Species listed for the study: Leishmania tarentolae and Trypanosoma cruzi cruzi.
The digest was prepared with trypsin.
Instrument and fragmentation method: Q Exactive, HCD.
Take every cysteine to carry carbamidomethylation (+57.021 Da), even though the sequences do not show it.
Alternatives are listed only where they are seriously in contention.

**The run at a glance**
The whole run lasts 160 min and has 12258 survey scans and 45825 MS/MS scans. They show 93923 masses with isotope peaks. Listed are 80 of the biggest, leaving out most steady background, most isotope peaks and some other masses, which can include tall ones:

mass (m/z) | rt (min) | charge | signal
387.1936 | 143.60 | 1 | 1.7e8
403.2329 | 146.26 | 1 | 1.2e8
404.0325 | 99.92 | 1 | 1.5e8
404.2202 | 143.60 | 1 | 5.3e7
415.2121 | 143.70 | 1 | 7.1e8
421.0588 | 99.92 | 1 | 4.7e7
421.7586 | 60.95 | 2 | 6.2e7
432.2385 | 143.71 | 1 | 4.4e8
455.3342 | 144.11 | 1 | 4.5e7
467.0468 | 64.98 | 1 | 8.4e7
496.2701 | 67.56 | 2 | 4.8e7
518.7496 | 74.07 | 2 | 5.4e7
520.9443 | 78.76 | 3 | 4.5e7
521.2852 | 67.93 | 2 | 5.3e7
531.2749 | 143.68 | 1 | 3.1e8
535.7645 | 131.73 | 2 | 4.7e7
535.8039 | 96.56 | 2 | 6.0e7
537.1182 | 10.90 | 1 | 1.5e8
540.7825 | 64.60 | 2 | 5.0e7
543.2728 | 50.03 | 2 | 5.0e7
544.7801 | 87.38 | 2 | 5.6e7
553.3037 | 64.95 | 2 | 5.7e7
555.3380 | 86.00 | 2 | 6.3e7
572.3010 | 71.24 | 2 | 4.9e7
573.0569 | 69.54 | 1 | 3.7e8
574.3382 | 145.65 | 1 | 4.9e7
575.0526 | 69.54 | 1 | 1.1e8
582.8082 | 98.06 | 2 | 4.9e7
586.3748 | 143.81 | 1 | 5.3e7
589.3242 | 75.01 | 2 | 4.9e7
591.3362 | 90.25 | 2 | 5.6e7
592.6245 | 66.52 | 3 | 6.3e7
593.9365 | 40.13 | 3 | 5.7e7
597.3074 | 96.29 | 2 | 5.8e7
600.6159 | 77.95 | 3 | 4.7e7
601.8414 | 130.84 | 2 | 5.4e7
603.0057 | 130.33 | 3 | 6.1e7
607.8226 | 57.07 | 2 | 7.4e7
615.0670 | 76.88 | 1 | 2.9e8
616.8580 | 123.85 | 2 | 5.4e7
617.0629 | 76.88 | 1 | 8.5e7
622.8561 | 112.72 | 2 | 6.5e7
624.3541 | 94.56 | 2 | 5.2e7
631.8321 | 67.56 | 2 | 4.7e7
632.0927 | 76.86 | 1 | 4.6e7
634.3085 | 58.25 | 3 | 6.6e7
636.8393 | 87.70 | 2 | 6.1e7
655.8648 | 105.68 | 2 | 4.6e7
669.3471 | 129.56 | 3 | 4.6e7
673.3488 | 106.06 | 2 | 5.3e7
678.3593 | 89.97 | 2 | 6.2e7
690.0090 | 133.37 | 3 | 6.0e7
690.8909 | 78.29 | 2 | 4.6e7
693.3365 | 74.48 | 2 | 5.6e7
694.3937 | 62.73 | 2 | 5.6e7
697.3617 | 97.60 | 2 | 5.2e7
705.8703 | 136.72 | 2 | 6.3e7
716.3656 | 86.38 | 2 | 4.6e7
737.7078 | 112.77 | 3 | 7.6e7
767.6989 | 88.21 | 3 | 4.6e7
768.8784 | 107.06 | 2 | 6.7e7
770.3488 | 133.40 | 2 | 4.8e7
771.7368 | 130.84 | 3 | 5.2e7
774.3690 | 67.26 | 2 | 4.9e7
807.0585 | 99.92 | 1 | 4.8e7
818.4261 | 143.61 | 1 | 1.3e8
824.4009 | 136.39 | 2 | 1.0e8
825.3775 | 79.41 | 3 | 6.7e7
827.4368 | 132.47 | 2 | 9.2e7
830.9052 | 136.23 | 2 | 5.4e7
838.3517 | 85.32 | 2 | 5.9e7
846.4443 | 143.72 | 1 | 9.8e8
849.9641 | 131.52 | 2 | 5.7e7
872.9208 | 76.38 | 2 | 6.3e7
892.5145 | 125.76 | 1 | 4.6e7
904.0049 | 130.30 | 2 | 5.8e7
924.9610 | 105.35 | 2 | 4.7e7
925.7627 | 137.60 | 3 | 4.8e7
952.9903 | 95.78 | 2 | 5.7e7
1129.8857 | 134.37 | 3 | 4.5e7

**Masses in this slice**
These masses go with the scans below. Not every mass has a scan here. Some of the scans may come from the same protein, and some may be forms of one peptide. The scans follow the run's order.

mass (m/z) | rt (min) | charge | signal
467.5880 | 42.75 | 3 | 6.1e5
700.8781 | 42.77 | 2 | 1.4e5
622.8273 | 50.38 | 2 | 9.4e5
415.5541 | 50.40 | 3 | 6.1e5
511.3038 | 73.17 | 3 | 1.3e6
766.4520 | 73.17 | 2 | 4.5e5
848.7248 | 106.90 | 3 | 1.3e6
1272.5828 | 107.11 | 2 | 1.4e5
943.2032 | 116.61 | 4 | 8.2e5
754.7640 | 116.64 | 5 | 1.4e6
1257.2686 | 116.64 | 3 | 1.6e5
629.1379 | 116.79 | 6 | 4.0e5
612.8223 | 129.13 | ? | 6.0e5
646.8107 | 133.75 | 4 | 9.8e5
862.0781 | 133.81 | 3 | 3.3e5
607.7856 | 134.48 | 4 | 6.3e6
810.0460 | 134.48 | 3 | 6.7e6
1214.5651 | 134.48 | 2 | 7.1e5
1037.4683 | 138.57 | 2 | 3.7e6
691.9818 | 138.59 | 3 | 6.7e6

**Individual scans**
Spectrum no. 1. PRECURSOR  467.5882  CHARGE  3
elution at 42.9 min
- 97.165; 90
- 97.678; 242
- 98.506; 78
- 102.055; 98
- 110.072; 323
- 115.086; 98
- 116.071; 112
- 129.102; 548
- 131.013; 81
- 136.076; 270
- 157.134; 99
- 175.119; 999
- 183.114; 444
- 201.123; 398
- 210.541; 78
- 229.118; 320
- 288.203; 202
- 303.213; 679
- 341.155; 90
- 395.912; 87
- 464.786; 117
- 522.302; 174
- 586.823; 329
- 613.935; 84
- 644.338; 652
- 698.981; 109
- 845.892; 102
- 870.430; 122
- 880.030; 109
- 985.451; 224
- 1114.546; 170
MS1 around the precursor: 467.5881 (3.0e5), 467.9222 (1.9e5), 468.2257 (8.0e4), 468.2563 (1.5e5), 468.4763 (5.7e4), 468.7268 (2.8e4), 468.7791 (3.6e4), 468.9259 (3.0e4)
Annotation:
E immonium 102.055
y1 175.119
a2 201.123
b2 229.118
y2 303.213
y7^2 464.786
y8^2 522.302
y9^2 586.823
y10^2 644.338
Candidate sequences:
#1 LDEDRVQLEKR [0.99]
Source protein: Ribosomal protein S8 (LtaPh_1808100, A0A640KDX6)

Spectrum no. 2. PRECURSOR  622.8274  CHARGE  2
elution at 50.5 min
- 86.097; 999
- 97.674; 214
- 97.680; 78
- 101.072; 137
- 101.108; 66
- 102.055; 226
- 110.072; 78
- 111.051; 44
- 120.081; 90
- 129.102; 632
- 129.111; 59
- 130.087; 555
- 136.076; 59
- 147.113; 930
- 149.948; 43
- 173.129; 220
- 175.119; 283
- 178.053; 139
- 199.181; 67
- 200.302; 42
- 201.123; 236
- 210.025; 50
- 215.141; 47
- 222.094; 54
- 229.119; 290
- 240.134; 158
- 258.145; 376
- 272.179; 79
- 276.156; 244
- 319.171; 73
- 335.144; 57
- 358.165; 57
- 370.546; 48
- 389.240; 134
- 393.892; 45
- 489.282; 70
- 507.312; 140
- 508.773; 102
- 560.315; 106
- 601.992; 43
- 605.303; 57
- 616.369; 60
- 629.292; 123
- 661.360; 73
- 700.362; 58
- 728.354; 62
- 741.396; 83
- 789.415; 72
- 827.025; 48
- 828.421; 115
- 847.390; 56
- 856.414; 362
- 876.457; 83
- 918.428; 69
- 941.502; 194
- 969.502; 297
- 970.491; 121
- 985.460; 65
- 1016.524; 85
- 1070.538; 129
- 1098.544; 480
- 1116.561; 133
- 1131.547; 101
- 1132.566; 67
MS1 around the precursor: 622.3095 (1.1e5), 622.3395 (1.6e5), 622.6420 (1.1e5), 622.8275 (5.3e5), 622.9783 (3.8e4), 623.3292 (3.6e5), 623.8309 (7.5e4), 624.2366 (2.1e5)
Relative to scan 1, the neutral mass is about 156.10 Da lighter. The peaks in common include that scan's b2. Shifted by that mass, divided by the ion's charge: that scan's y2 to 147.113 (y1 here), y9^2 to 508.773 (y8^2 here).
Annotation:
L/I immonium 86.097
Q immonium 101.072
K immonium 101.108
E immonium 102.055
y1-18 129.102
y1-17 130.087
y1 147.113
a2 201.123
b2 229.119
y2-18 258.145
y2 276.156
b3 358.165
y3 389.240
y8^2 508.773
y5 616.369
b5 629.292
a6 700.362
b6 728.354
a7 828.421
b7 856.414
a8 941.502
b8 969.502
y8 1016.524
b9 1098.544
y9 1131.547
Candidate sequences:
#1 LDEDRVQLEK [0.98]
Source protein: Ribosomal protein S8 (LtaPh_1808100, A0A640KDX6)

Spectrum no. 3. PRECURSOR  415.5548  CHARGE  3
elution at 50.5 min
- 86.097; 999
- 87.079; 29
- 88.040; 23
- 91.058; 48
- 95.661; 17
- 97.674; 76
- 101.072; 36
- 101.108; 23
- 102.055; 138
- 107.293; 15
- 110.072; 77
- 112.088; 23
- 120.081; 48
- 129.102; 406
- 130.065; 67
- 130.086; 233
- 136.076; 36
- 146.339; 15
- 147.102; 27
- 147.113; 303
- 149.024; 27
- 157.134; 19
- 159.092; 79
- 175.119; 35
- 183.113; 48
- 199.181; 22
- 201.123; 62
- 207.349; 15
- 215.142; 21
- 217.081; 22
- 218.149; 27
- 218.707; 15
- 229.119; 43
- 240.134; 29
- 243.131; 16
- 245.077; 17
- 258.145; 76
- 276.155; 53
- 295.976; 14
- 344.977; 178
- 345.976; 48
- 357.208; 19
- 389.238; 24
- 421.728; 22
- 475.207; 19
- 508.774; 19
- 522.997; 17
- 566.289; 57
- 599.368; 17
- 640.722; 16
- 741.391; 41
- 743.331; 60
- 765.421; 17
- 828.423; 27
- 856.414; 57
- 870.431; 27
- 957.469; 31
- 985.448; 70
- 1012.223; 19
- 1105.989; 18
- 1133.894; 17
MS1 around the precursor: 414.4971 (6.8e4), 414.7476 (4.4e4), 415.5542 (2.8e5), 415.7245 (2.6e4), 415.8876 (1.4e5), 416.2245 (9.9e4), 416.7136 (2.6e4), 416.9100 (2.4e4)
Same neutral mass as scan 2, in a different charge state and at about the same time. Recurring here: that scan's b2, b7, y1, y2, y3 and y8^2.
Annotation:
L/I immonium 86.097
D immonium 88.040
Q immonium 101.072
K immonium 101.108
E immonium 102.055
R-17 immonium 112.088
y1-18 129.102
y1-17 130.086
y1 147.113
a2 201.123
int(DE-28) 217.081
b2 229.119
int(DE) 245.077
y2-18 258.145
y2 276.155
y3 389.238
y8^2 508.774
y9^2 566.289
a7 828.423
b7 856.414
Candidate sequences:
#1 LDEDRVQLEK [0.99]
Source protein: Ribosomal protein S8 (LtaPh_1808100, A0A640KDX6)

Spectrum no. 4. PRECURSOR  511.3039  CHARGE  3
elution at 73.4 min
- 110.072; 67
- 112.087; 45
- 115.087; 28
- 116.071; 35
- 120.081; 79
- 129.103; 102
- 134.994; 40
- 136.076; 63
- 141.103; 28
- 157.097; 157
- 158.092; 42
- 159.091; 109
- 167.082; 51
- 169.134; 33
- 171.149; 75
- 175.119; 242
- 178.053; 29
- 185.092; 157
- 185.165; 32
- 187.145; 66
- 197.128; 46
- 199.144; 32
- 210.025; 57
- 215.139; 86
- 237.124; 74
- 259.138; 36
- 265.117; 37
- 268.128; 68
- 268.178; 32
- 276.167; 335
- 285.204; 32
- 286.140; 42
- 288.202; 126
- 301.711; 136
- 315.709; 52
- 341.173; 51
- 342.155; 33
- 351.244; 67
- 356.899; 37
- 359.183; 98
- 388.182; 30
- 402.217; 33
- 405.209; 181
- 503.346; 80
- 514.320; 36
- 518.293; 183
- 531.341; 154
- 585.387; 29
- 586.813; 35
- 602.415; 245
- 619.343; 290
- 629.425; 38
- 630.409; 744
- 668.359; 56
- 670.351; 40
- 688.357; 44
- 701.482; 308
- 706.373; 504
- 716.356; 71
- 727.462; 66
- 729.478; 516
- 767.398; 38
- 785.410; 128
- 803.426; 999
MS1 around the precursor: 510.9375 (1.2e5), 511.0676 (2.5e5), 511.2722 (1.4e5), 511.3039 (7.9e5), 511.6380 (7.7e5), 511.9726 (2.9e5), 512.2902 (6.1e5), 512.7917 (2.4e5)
Annotation:
R-17 immonium 112.087
F immonium 120.081
int(PS-28) 157.097
y1-17 158.092
int(PS-18) 167.082
int(VP-28) 169.134
int(VV-28) 171.149
y1 175.119
int(PS) 185.092
int(TI-28) 187.145
int(VP) 197.128
int(VV) 199.144
int(TI) 215.139
y2-17 259.138
int(PST-18) 268.128
b2-17 268.178
y2 276.167
b2 285.204
int(PST) 286.140
b5^2 315.709
y3-17 388.182
y7^2 402.217
y3 405.209
a4 503.346
b4-17 514.320
y4 518.293
b4 531.341
a5 602.415
y5 619.343
b5 630.409
y6-18 688.357
a6 701.482
y6 706.373
b6 729.478
y7-18 785.410
y7 803.426
Candidate sequences:
#1 KRFVVVPSTIETR [0.99]
Source protein: Ribosomal protein S8 (LtaPh_1808100, A0A640KDX6)

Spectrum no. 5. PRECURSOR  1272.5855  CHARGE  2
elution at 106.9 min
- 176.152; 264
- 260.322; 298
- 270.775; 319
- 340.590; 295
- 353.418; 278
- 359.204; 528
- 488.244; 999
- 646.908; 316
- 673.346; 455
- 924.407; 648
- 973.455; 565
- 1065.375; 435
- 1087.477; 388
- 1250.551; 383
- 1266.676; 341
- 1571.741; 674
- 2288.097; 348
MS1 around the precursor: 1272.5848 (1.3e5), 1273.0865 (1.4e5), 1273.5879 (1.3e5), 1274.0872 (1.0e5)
Annotation:
y3 359.204
y4 488.244
b5 673.346
y8 924.407
b8 973.455
y9 1087.477
y10 1250.551
y13 1571.741
Candidate sequences:
#1 LFFQHQGDHALYYGTYDEPSR [0.90]
Source protein: Ribosomal protein S8 (LtaPh_1808100, A0A640KDX6)

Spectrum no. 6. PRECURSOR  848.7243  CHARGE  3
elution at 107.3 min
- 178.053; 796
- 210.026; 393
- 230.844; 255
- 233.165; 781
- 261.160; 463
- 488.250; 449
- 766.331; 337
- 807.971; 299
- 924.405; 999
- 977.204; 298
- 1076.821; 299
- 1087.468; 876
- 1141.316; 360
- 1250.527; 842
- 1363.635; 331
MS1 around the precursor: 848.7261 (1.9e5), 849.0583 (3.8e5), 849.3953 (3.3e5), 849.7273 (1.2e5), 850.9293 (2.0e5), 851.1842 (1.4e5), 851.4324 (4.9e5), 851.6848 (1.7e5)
Same neutral mass as scan 5, at another charge and at about the same time. The peaks in common include scan 5's y4, y8, y9 and y10.
Annotation:
a2 233.165
b2 261.160
y4 488.250
y6 766.331
y8 924.405
y9 1087.468
y10 1250.527
y11 1363.635
Candidate sequences:
#1 LFFQHQGDHALYYGTYDEPSR [0.90]
Source protein: Ribosomal protein S8 (LtaPh_1808100, A0A640KDX6)

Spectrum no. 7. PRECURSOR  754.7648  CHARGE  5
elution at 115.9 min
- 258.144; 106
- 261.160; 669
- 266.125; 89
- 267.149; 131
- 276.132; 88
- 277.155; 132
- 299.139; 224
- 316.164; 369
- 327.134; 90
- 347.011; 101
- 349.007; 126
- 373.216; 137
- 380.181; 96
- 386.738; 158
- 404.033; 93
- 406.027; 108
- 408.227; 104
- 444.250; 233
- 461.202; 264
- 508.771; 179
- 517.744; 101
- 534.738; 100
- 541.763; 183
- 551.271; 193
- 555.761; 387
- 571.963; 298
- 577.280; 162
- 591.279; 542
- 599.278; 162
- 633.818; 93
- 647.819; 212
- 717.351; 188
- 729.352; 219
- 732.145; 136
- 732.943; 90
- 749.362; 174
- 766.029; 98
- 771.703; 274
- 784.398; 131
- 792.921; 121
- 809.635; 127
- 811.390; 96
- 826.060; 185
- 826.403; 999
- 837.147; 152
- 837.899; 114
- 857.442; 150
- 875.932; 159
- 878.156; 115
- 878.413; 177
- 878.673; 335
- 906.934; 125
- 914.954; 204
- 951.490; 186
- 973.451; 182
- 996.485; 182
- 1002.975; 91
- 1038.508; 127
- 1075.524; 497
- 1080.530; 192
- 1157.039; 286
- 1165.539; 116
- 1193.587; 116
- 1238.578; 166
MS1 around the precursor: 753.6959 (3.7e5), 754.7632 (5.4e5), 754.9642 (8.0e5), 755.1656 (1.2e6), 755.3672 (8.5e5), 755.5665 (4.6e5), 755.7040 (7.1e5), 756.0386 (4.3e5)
Annotation:
y2-18 258.144
b2 261.160
int(QH) 266.125
int(FQ) 276.132
int(LY) 277.155
int(YY-28) 299.139
int(YY) 327.134
y6^2 386.738
b3 408.227
y7^2 444.250
y8^2 508.771
b9^2 555.761
y14^3 571.963
b10^2 591.279
b11^2 647.819
y18^3 717.351
b12^2 729.352
y30^5 732.145
y19^3 771.703
y13-17^2 784.398
y13^2 792.921
y20^3 826.060
y14^2 857.442
y15^2 914.954
b8 973.451
y16^2 996.485
y17-17^2 1038.508
y18^2 1075.524
y19^2 1157.039
b29^3 1165.539
y20^2 1238.578
Candidate sequences:
#1 LFFQHQGDHALYYGTYDEPSRLDEDRVQLEK [0.99]
Source protein: Ribosomal protein S8 (LtaPh_1808100, A0A640KDX6)

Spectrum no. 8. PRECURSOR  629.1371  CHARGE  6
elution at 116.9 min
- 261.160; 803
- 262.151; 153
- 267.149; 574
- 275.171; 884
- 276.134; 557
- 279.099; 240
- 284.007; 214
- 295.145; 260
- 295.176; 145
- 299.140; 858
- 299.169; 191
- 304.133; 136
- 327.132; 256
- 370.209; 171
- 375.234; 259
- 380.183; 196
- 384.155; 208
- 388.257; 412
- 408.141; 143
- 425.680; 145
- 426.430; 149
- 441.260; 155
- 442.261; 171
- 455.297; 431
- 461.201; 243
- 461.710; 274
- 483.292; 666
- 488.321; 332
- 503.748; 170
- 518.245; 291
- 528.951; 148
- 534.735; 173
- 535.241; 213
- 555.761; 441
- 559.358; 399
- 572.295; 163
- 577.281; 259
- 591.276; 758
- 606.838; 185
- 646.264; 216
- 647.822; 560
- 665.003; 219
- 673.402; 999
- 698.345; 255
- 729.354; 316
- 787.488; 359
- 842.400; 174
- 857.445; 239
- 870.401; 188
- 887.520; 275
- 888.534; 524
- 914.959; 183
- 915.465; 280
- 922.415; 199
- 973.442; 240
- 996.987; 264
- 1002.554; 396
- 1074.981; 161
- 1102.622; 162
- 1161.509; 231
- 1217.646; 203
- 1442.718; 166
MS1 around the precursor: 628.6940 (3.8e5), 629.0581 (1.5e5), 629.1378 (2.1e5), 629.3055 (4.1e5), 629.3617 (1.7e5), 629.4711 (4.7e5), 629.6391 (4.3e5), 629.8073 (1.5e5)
The same neutral mass as scan 7, in a different charge state. Recurring here: that scan's b2, b9^2, b10^2, b11^2, b12^2, y14^2 and y15^2.
Annotation:
b2 261.160
int(YYG) 384.155
int(YDE) 408.141
y13^3 528.951
b9^2 555.761
b10^2 591.276
b11^2 647.822
y17^3 698.345
b12^2 729.354
y14^2 857.445
y15^2 914.959
y15^2+i 915.465
Candidate sequences:
#1 LFFQHQGDHALYYGTYDEPSRLDEDRVQLEK [0.90]
Source protein: Ribosomal protein S8 (LtaPh_1808100, A0A640KDX6)

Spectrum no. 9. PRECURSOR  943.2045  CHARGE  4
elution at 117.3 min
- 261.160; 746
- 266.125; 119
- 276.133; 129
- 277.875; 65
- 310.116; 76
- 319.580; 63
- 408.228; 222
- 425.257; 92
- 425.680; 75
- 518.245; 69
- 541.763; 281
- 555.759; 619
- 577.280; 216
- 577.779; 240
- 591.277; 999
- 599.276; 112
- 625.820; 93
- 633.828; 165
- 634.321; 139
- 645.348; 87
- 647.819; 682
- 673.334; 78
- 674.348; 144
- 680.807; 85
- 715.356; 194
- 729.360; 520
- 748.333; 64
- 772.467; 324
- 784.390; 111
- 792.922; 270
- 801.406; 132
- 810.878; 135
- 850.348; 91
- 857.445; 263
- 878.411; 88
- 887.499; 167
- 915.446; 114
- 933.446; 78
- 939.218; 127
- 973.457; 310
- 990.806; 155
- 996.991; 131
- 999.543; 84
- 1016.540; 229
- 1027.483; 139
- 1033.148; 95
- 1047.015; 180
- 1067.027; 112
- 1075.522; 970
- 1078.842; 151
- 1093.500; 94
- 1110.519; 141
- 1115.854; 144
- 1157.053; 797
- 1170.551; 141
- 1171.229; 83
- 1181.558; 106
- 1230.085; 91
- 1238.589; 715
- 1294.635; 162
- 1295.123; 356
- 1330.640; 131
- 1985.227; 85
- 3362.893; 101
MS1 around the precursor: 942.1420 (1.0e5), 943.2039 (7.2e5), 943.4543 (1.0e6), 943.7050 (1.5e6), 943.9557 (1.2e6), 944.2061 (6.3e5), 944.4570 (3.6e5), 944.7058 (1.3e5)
The same neutral mass as scan 7, at another charge. The peaks in common include scan 7's b10^2, b11^2, b12^2, y13^2, y14^2, y18^2, y19^2 and y20^2.
Annotation:
b2 261.160
int(QH) 266.125
int(FQ) 276.133
int(GDH) 310.116
b3 408.228
b9^2 555.759
b10^2 591.277
b11^2 647.819
b12^2 729.360
y6 772.467
b6-17 784.390
y13^2 792.922
b6 801.406
b13^2 810.878
y14^2 857.445
y7 887.499
b8 973.457
y8 1016.540
y26^3 1033.148
y17^2 1047.015
y18^2 1075.522
y27^3 1078.842
b18^2 1093.500
b9 1110.519
y19^2 1157.053
y29^3 1170.551
b10 1181.558
y20-17^2 1230.085
y20^2 1238.589
b11 1294.635
y21^2 1295.123
y22^2 1330.640
Candidate sequences:
#1 LFFQHQGDHALYYGTYDEPSRLDEDRVQLEK [0.99]
Source protein: Ribosomal protein S8 (LtaPh_1808100, A0A640KDX6)

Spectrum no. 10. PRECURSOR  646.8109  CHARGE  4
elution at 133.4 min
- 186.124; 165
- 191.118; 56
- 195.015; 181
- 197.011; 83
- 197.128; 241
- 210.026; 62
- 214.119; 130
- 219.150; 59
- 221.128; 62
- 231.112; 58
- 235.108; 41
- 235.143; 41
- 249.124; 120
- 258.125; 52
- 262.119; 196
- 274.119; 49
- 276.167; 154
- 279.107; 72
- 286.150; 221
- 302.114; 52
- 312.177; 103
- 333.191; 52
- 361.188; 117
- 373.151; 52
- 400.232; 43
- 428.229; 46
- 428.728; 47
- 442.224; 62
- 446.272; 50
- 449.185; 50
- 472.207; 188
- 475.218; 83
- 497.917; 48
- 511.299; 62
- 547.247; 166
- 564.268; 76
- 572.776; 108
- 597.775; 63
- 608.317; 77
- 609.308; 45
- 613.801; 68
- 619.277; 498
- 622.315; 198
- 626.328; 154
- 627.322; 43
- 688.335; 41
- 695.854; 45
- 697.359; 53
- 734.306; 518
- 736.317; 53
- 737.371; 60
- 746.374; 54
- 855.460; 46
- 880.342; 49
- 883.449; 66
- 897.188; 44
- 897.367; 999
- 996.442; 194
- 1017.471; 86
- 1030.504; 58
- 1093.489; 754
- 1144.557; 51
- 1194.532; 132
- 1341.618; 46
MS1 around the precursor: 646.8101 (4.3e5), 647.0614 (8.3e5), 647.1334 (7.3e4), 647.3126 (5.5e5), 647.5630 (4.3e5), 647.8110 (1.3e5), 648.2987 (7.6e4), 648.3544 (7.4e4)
Annotation:
int(NV-28) 186.124
int(PV) 197.128
int(NV) 214.119
int(FT-28) 221.128
int(FT-18) 231.112
int(FT) 249.124
int(WA) 258.125
int(FN) 262.119
int(DW-28) 274.119
b2 286.150
int(DW) 302.114
y2 312.177
int(FNV) 361.188
int(DWA) 373.151
b7^2 442.224
y6^2 449.185
y3 472.207
int(PVYD) 475.218
b12^3 497.917
b4 511.299
y8^2 547.247
b9-17^2 564.268
b9^2 572.776
y9^2 597.775
b5-18 608.317
b5-17 609.308
b10-17^2 613.801
y4 619.277
b10^2 622.315
b5 626.328
b11^2 695.854
y5 734.306
b12-18^2 737.371
b12^2 746.374
y6-17 880.342
b7 883.449
y6 897.367
y7 996.442
b8 1030.504
y8 1093.489
b9 1144.557
y9 1194.532
y10 1341.618
Candidate sequences:
#1 REPKDWAFNVFTPVYDFCHR [0.99]
Source protein: Ribosomal protein S8 (LtaPh_1808100, A0A640KDX6)

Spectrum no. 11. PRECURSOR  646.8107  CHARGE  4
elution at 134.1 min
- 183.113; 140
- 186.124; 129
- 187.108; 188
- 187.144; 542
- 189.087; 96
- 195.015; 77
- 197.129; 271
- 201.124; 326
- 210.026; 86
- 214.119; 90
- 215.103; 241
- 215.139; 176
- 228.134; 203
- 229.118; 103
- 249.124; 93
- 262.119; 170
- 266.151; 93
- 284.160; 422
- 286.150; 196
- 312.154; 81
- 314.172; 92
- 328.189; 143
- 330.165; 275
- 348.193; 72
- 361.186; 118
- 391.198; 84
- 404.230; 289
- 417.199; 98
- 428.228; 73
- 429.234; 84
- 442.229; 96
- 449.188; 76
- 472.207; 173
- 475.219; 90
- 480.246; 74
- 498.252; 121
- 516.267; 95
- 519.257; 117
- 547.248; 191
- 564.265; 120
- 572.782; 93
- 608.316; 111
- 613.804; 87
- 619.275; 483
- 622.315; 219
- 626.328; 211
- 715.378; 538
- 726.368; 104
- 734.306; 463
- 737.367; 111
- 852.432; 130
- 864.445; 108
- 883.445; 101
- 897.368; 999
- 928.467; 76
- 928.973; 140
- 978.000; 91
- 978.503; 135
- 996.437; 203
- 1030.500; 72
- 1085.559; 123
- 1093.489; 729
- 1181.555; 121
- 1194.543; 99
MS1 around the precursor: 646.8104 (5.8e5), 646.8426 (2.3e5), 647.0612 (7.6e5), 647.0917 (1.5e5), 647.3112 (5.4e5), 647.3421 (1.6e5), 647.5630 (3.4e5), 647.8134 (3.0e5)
Same precursor as scan 10. Shared peaks include scan 10's y4, y5, y6, y6^2, y7, y8, y8^2 and y9.
Annotation:
int(NV-28) 186.124
int(PV) 197.129
int(NV) 214.119
int(FT) 249.124
int(FN) 262.119
b2 286.150
int(VFT) 348.193
int(FNV) 361.186
b7^2 442.229
y6^2 449.188
y3 472.207
int(PVYD) 475.219
y8^2 547.248
b9-17^2 564.265
b9^2 572.782
b5-18 608.316
b10-17^2 613.804
y4 619.275
b10^2 622.315
b5 626.328
y5 734.306
b12-18^2 737.367
b7 883.445
y6 897.368
y7 996.437
b8 1030.500
y8 1093.489
y9 1194.543
Candidate sequences:
#1 REPKDWAFNVFTPVYDFCHR [0.99]
Source protein: Ribosomal protein S8 (LtaPh_1808100, A0A640KDX6)
Probable co-eluting peptide: LSTLDVVQYLAAKEEAHPVDWAK [z=4] - b2 201.124, y3 404.230, y4 519.257, y6 715.378, y7 852.432, y10 1181.555

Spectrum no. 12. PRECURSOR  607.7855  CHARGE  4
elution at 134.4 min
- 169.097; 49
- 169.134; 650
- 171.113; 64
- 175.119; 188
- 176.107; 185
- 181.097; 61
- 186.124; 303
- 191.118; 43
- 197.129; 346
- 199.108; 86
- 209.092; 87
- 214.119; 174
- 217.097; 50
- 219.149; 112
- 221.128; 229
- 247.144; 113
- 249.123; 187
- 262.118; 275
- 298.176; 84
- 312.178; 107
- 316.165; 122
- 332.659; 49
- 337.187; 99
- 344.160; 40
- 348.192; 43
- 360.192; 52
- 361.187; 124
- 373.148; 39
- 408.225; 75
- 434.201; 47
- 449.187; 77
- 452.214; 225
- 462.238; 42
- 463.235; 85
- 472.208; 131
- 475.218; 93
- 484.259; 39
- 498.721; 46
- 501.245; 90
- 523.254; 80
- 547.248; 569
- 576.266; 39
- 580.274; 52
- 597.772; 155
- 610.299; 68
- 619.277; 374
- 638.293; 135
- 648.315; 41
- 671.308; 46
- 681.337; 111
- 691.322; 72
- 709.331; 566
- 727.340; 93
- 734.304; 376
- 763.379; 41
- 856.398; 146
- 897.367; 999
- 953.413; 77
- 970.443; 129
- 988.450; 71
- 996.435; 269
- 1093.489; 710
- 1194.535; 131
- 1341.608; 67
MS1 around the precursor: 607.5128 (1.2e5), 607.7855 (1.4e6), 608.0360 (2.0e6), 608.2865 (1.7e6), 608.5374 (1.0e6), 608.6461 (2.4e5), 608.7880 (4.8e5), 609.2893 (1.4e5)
Relative to scan 11, this peptide measures about 156.10 Da lighter. Recurring here: that scan's y4, y5, y6, y6^2, y7, y8, y8^2 and y9. Shifted by that mass: that scan's b7 to 727.340 (b6 here).
Annotation:
b3-18^2 169.097
int(PV-28) 169.134
y1 175.119
int(NV-28) 186.124
int(PV) 197.129
a2 199.108
b2-18 209.092
int(NV) 214.119
int(VF-28) 219.149
int(FT-28) 221.128
int(VF) 247.144
int(FT) 249.123
int(FN) 262.118
int(TPV) 298.176
y2 312.178
b3-18 337.187
int(VFT) 348.192
int(PVY) 360.192
int(FNV) 361.187
int(DWA) 373.148
y6^2 449.187
b4-18 452.214
int(NVFT) 462.238
y3 472.208
int(PVYD) 475.218
y7^2 498.721
int(KDWA) 501.245
y8^2 547.248
y9^2 597.772
y4 619.277
b5-18 638.293
y10^2 671.308
b6-18 709.331
b6 727.340
y5 734.304
b7-18 856.398
y6 897.367
b8-18 970.443
b8 988.450
y7 996.435
y8 1093.489
y9 1194.535
y10 1341.608
Candidate sequences:
#1 EPKDWAFNVFTPVYDFCHR [0.99]
Source protein: Ribosomal protein S8 (LtaPh_1808100, A0A640KDX6)

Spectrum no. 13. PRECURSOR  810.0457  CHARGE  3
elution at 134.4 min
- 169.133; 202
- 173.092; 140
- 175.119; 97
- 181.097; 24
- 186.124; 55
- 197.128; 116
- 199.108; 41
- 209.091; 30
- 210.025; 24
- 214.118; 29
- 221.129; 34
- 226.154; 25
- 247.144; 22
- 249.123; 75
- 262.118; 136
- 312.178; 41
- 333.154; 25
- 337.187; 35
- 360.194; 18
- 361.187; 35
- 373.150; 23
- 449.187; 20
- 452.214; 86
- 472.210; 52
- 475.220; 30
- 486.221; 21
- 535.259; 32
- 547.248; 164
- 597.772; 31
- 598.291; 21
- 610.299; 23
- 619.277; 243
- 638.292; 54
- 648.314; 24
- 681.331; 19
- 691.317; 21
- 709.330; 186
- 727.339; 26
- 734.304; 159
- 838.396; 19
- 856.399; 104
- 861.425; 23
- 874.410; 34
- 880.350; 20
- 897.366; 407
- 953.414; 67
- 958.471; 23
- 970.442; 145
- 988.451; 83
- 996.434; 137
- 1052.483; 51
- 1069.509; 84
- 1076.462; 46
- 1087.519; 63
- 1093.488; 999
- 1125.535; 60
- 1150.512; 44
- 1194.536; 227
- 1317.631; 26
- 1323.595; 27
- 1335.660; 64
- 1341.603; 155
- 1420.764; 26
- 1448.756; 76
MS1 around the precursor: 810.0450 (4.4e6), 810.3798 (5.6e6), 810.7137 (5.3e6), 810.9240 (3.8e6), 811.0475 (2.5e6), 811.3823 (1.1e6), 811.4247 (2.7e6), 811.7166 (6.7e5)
The same neutral mass as scan 12, at another charge and at about the same time. Recurring here: scan 12's y6, y6^2, y7, y8, y8^2, y9, y9^2 and y10.
Annotation:
int(PV-28) 169.133
y1 175.119
int(NV-28) 186.124
int(PV) 197.128
a2 199.108
b2-18 209.091
int(NV) 214.118
int(FT-28) 221.129
int(PK) 226.154
int(VF) 247.144
int(FT) 249.123
int(FN) 262.118
y2 312.178
int(AFN) 333.154
b3-18 337.187
int(PVY) 360.194
int(FNV) 361.187
int(DWA) 373.150
y6^2 449.187
b4-18 452.214
y3 472.210
int(PVYD) 475.220
b8-17^2 486.221
b9-18^2 535.259
y8^2 547.248
y9^2 597.772
y4 619.277
b5-18 638.292
b6-18 709.330
b6 727.339
y5 734.304
b7-18 856.399
b7 874.410
y6 897.366
b8-18 970.442
b8 988.451
y7 996.434
b9-18 1069.509
y8-17 1076.462
b9 1087.519
y8 1093.488
y9 1194.536
b11-18 1317.631
y10-18 1323.595
y10 1341.603
Candidate sequences:
#1 EPKDWAFNVFTPVYDFCHR [0.99]
Source protein: Ribosomal protein S8 (LtaPh_1808100, A0A640KDX6)

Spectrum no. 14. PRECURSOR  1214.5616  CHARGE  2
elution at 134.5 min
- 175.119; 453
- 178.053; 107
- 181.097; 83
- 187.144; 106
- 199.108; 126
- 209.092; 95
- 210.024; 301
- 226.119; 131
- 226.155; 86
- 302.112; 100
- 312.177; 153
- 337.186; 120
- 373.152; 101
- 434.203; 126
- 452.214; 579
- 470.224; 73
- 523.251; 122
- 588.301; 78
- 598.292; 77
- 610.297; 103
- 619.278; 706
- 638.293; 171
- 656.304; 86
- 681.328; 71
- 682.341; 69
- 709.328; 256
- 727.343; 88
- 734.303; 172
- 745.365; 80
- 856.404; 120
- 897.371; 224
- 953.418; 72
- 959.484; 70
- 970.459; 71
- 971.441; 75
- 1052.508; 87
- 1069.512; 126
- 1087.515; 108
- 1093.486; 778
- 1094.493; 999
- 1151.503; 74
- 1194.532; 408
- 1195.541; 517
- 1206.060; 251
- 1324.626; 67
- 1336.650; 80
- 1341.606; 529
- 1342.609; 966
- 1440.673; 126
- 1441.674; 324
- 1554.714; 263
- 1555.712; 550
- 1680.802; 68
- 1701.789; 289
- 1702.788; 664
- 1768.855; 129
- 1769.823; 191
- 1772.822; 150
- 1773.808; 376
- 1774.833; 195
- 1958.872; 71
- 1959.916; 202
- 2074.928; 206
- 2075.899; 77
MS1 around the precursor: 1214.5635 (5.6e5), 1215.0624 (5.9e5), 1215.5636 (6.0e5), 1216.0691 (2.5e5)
The same neutral mass as scan 12, at another charge and at about the same time. Shared peaks include that scan's y1, y2, y4, y5, y6, y8, y9 and y10.
Annotation:
y1 175.119
a2 199.108
b2-18 209.092
int(PK) 226.155
int(DW) 302.112
y2 312.177
b3-18 337.186
int(DWA) 373.152
b4-18 452.214
b4 470.224
y4 619.278
b5-18 638.293
b5 656.304
b6-18 709.328
b6 727.343
y5 734.303
int(PKDWAF) 745.365
b7-18 856.404
y6 897.371
b9-18 1069.512
b9 1087.515
y8 1093.486
y8+i 1094.493
y9 1194.532
y9+i 1195.541
p-17^2 1206.060
y10 1341.606
y11 1440.673
y12 1554.714
y13 1701.789
y14 1772.822
Candidate sequences:
#1 EPKDWAFNVFTPVYDFCHR [0.99]
Source protein: Ribosomal protein S8 (LtaPh_1808100, A0A640KDX6)

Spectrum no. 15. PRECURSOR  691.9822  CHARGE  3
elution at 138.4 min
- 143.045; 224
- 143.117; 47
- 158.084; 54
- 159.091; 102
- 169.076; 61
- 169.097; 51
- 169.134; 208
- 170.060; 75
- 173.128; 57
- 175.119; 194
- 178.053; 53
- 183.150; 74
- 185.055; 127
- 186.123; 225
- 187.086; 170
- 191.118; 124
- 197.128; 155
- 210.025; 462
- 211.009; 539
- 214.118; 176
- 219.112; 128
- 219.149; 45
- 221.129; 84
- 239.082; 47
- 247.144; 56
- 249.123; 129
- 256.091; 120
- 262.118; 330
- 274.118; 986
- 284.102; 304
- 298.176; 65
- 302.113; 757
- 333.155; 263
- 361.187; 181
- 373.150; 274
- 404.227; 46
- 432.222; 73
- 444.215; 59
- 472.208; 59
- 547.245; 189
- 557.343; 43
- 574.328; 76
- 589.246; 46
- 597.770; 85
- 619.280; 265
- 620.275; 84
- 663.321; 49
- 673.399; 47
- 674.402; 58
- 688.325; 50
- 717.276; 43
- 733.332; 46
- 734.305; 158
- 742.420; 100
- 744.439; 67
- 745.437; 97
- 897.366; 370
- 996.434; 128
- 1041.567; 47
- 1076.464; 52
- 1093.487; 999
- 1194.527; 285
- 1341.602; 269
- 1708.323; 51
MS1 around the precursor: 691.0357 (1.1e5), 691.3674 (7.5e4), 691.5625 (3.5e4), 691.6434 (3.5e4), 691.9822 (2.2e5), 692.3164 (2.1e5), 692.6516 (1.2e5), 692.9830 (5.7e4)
Relative to scan 14, the neutral mass is about 354.18 Da lighter. Recurring here: that scan's y1, y4, y5, y6, y8, y9 and y10. Shifted by that mass: scan 14's b5 to 302.113 (b2 here), b6 to 373.150 (b3 here), b9 to 733.332 (b6 here).
Annotation:
W immonium 159.091
int(PV-28) 169.134
y1 175.119
int(NV-28) 186.123
int(AF-28) 191.118
int(PV) 197.128
int(NV) 214.118
int(AF) 219.112
int(VF-28) 219.149
int(FT-28) 221.129
int(VF) 247.144
int(FT) 249.123
int(FN) 262.118
a2 274.118
b2-18 284.102
int(TPV) 298.176
b2 302.113
int(AFN) 333.155
int(FNV) 361.187
b3 373.150
int(AFNV) 432.222
y3 472.208
y8^2 547.245
y9^2 597.770
y4 619.280
y5-17 717.276
b6 733.332
y5 734.305
y6 897.366
y7 996.434
y8-17 1076.464
y8 1093.487
y9 1194.527
y10 1341.602
Candidate sequences:
#1 DWAFNVFTPVYDFCHR [0.99]
Source protein: Ribosomal protein S8 (LtaPh_1808100, A0A640KDX6)

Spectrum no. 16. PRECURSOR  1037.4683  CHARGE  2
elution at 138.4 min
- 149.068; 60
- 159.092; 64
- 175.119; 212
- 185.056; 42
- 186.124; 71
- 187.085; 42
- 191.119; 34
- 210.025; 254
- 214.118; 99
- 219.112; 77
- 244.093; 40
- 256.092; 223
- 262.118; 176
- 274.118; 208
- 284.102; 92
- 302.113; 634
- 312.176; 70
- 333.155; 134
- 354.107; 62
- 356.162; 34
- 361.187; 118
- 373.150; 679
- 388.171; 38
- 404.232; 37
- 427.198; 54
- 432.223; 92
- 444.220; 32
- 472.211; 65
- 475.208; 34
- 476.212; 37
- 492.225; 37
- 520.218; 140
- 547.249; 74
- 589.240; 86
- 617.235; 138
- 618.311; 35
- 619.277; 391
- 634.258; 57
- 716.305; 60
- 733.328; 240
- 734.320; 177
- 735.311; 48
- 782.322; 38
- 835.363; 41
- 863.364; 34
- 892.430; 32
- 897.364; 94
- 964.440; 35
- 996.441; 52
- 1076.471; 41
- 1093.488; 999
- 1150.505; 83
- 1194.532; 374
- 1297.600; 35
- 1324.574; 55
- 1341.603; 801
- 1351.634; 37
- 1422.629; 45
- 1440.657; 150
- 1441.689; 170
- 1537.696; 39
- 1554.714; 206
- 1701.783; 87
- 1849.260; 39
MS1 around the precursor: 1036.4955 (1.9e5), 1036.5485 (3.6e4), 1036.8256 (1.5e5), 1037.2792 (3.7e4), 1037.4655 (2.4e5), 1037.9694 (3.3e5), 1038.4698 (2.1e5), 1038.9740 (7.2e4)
Same neutral mass as scan 15, at another charge and at about the same time. The peaks in common include scan 15's y3, y4, y6, y7, y8, y8^2, y9 and y10.
Annotation:
W immonium 159.092
y1 175.119
int(NV-28) 186.124
int(AF-28) 191.119
int(NV) 214.118
int(AF) 219.112
int(FN) 262.118
a2 274.118
b2-18 284.102
b2 302.113
y2 312.176
int(AFN) 333.155
int(FNV) 361.187
b3 373.150
int(AFNV) 432.223
y3 472.211
a4 492.225
b4 520.218
y8^2 547.249
b5-17 617.235
y4 619.277
b5 634.258
b6-17 716.305
b6 733.328
int(PVYDFC) 782.322
b7-17 863.364
y6 897.364
y7 996.441
y8-17 1076.471
y8 1093.488
y9 1194.532
y10-17 1324.574
y10 1341.603
y11 1440.657
y12-17 1537.696
y12 1554.714
y13 1701.783
Candidate sequences:
#1 DWAFNVFTPVYDFCHR [0.99]
Source protein: Ribosomal protein S8 (LtaPh_1808100, A0A640KDX6)

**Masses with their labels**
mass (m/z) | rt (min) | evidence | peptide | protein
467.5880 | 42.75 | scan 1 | LDEDRVQLEKR | Ribosomal protein S8 (A0A640KDX6)
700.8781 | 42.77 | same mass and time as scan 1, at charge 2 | LDEDRVQLEKR | Ribosomal protein S8 (A0A640KDX6)
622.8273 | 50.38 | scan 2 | LDEDRVQLEK | Ribosomal protein S8 (A0A640KDX6)
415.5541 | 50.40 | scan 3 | LDEDRVQLEK | Ribosomal protein S8 (A0A640KDX6)
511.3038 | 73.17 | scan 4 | KRFVVVPSTIETR | Ribosomal protein S8 (A0A640KDX6)
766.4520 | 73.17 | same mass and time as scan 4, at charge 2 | KRFVVVPSTIETR | Ribosomal protein S8 (A0A640KDX6)
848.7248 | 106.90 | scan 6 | LFFQHQGDHALYYGTYDEPSR | Ribosomal protein S8 (A0A640KDX6)
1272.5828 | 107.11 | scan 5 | LFFQHQGDHALYYGTYDEPSR | Ribosomal protein S8 (A0A640KDX6)
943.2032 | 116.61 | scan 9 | LFFQHQGDHALYYGTYDEPSRLDEDRVQLEK | Ribosomal protein S8 (A0A640KDX6)
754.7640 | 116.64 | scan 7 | LFFQHQGDHALYYGTYDEPSRLDEDRVQLEK | Ribosomal protein S8 (A0A640KDX6)
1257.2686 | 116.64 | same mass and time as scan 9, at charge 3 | LFFQHQGDHALYYGTYDEPSRLDEDRVQLEK | Ribosomal protein S8 (A0A640KDX6)
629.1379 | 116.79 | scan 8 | LFFQHQGDHALYYGTYDEPSRLDEDRVQLEK | Ribosomal protein S8 (A0A640KDX6)
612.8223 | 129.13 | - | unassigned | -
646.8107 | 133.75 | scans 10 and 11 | REPKDWAFNVFTPVYDFCHR | Ribosomal protein S8 (A0A640KDX6)
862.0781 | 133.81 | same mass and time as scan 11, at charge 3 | REPKDWAFNVFTPVYDFCHR | Ribosomal protein S8 (A0A640KDX6)
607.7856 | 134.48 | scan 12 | EPKDWAFNVFTPVYDFCHR | Ribosomal protein S8 (A0A640KDX6)
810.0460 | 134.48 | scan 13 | EPKDWAFNVFTPVYDFCHR | Ribosomal protein S8 (A0A640KDX6)
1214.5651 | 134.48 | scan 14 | EPKDWAFNVFTPVYDFCHR | Ribosomal protein S8 (A0A640KDX6)
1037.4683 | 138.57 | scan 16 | DWAFNVFTPVYDFCHR | Ribosomal protein S8 (A0A640KDX6)
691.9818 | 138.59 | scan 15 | DWAFNVFTPVYDFCHR | Ribosomal protein S8 (A0A640KDX6)

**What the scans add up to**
- Scans 1, 2, 3, 4, 5, 6, 7, 8, 9, 10, 11, 12, 13, 14, 15 and 16: 8 peptides of Ribosomal protein S8 (LtaPh_1808100, A0A640KDX6). These scans cover residues 131-181 and 190-202 of its 305 residues.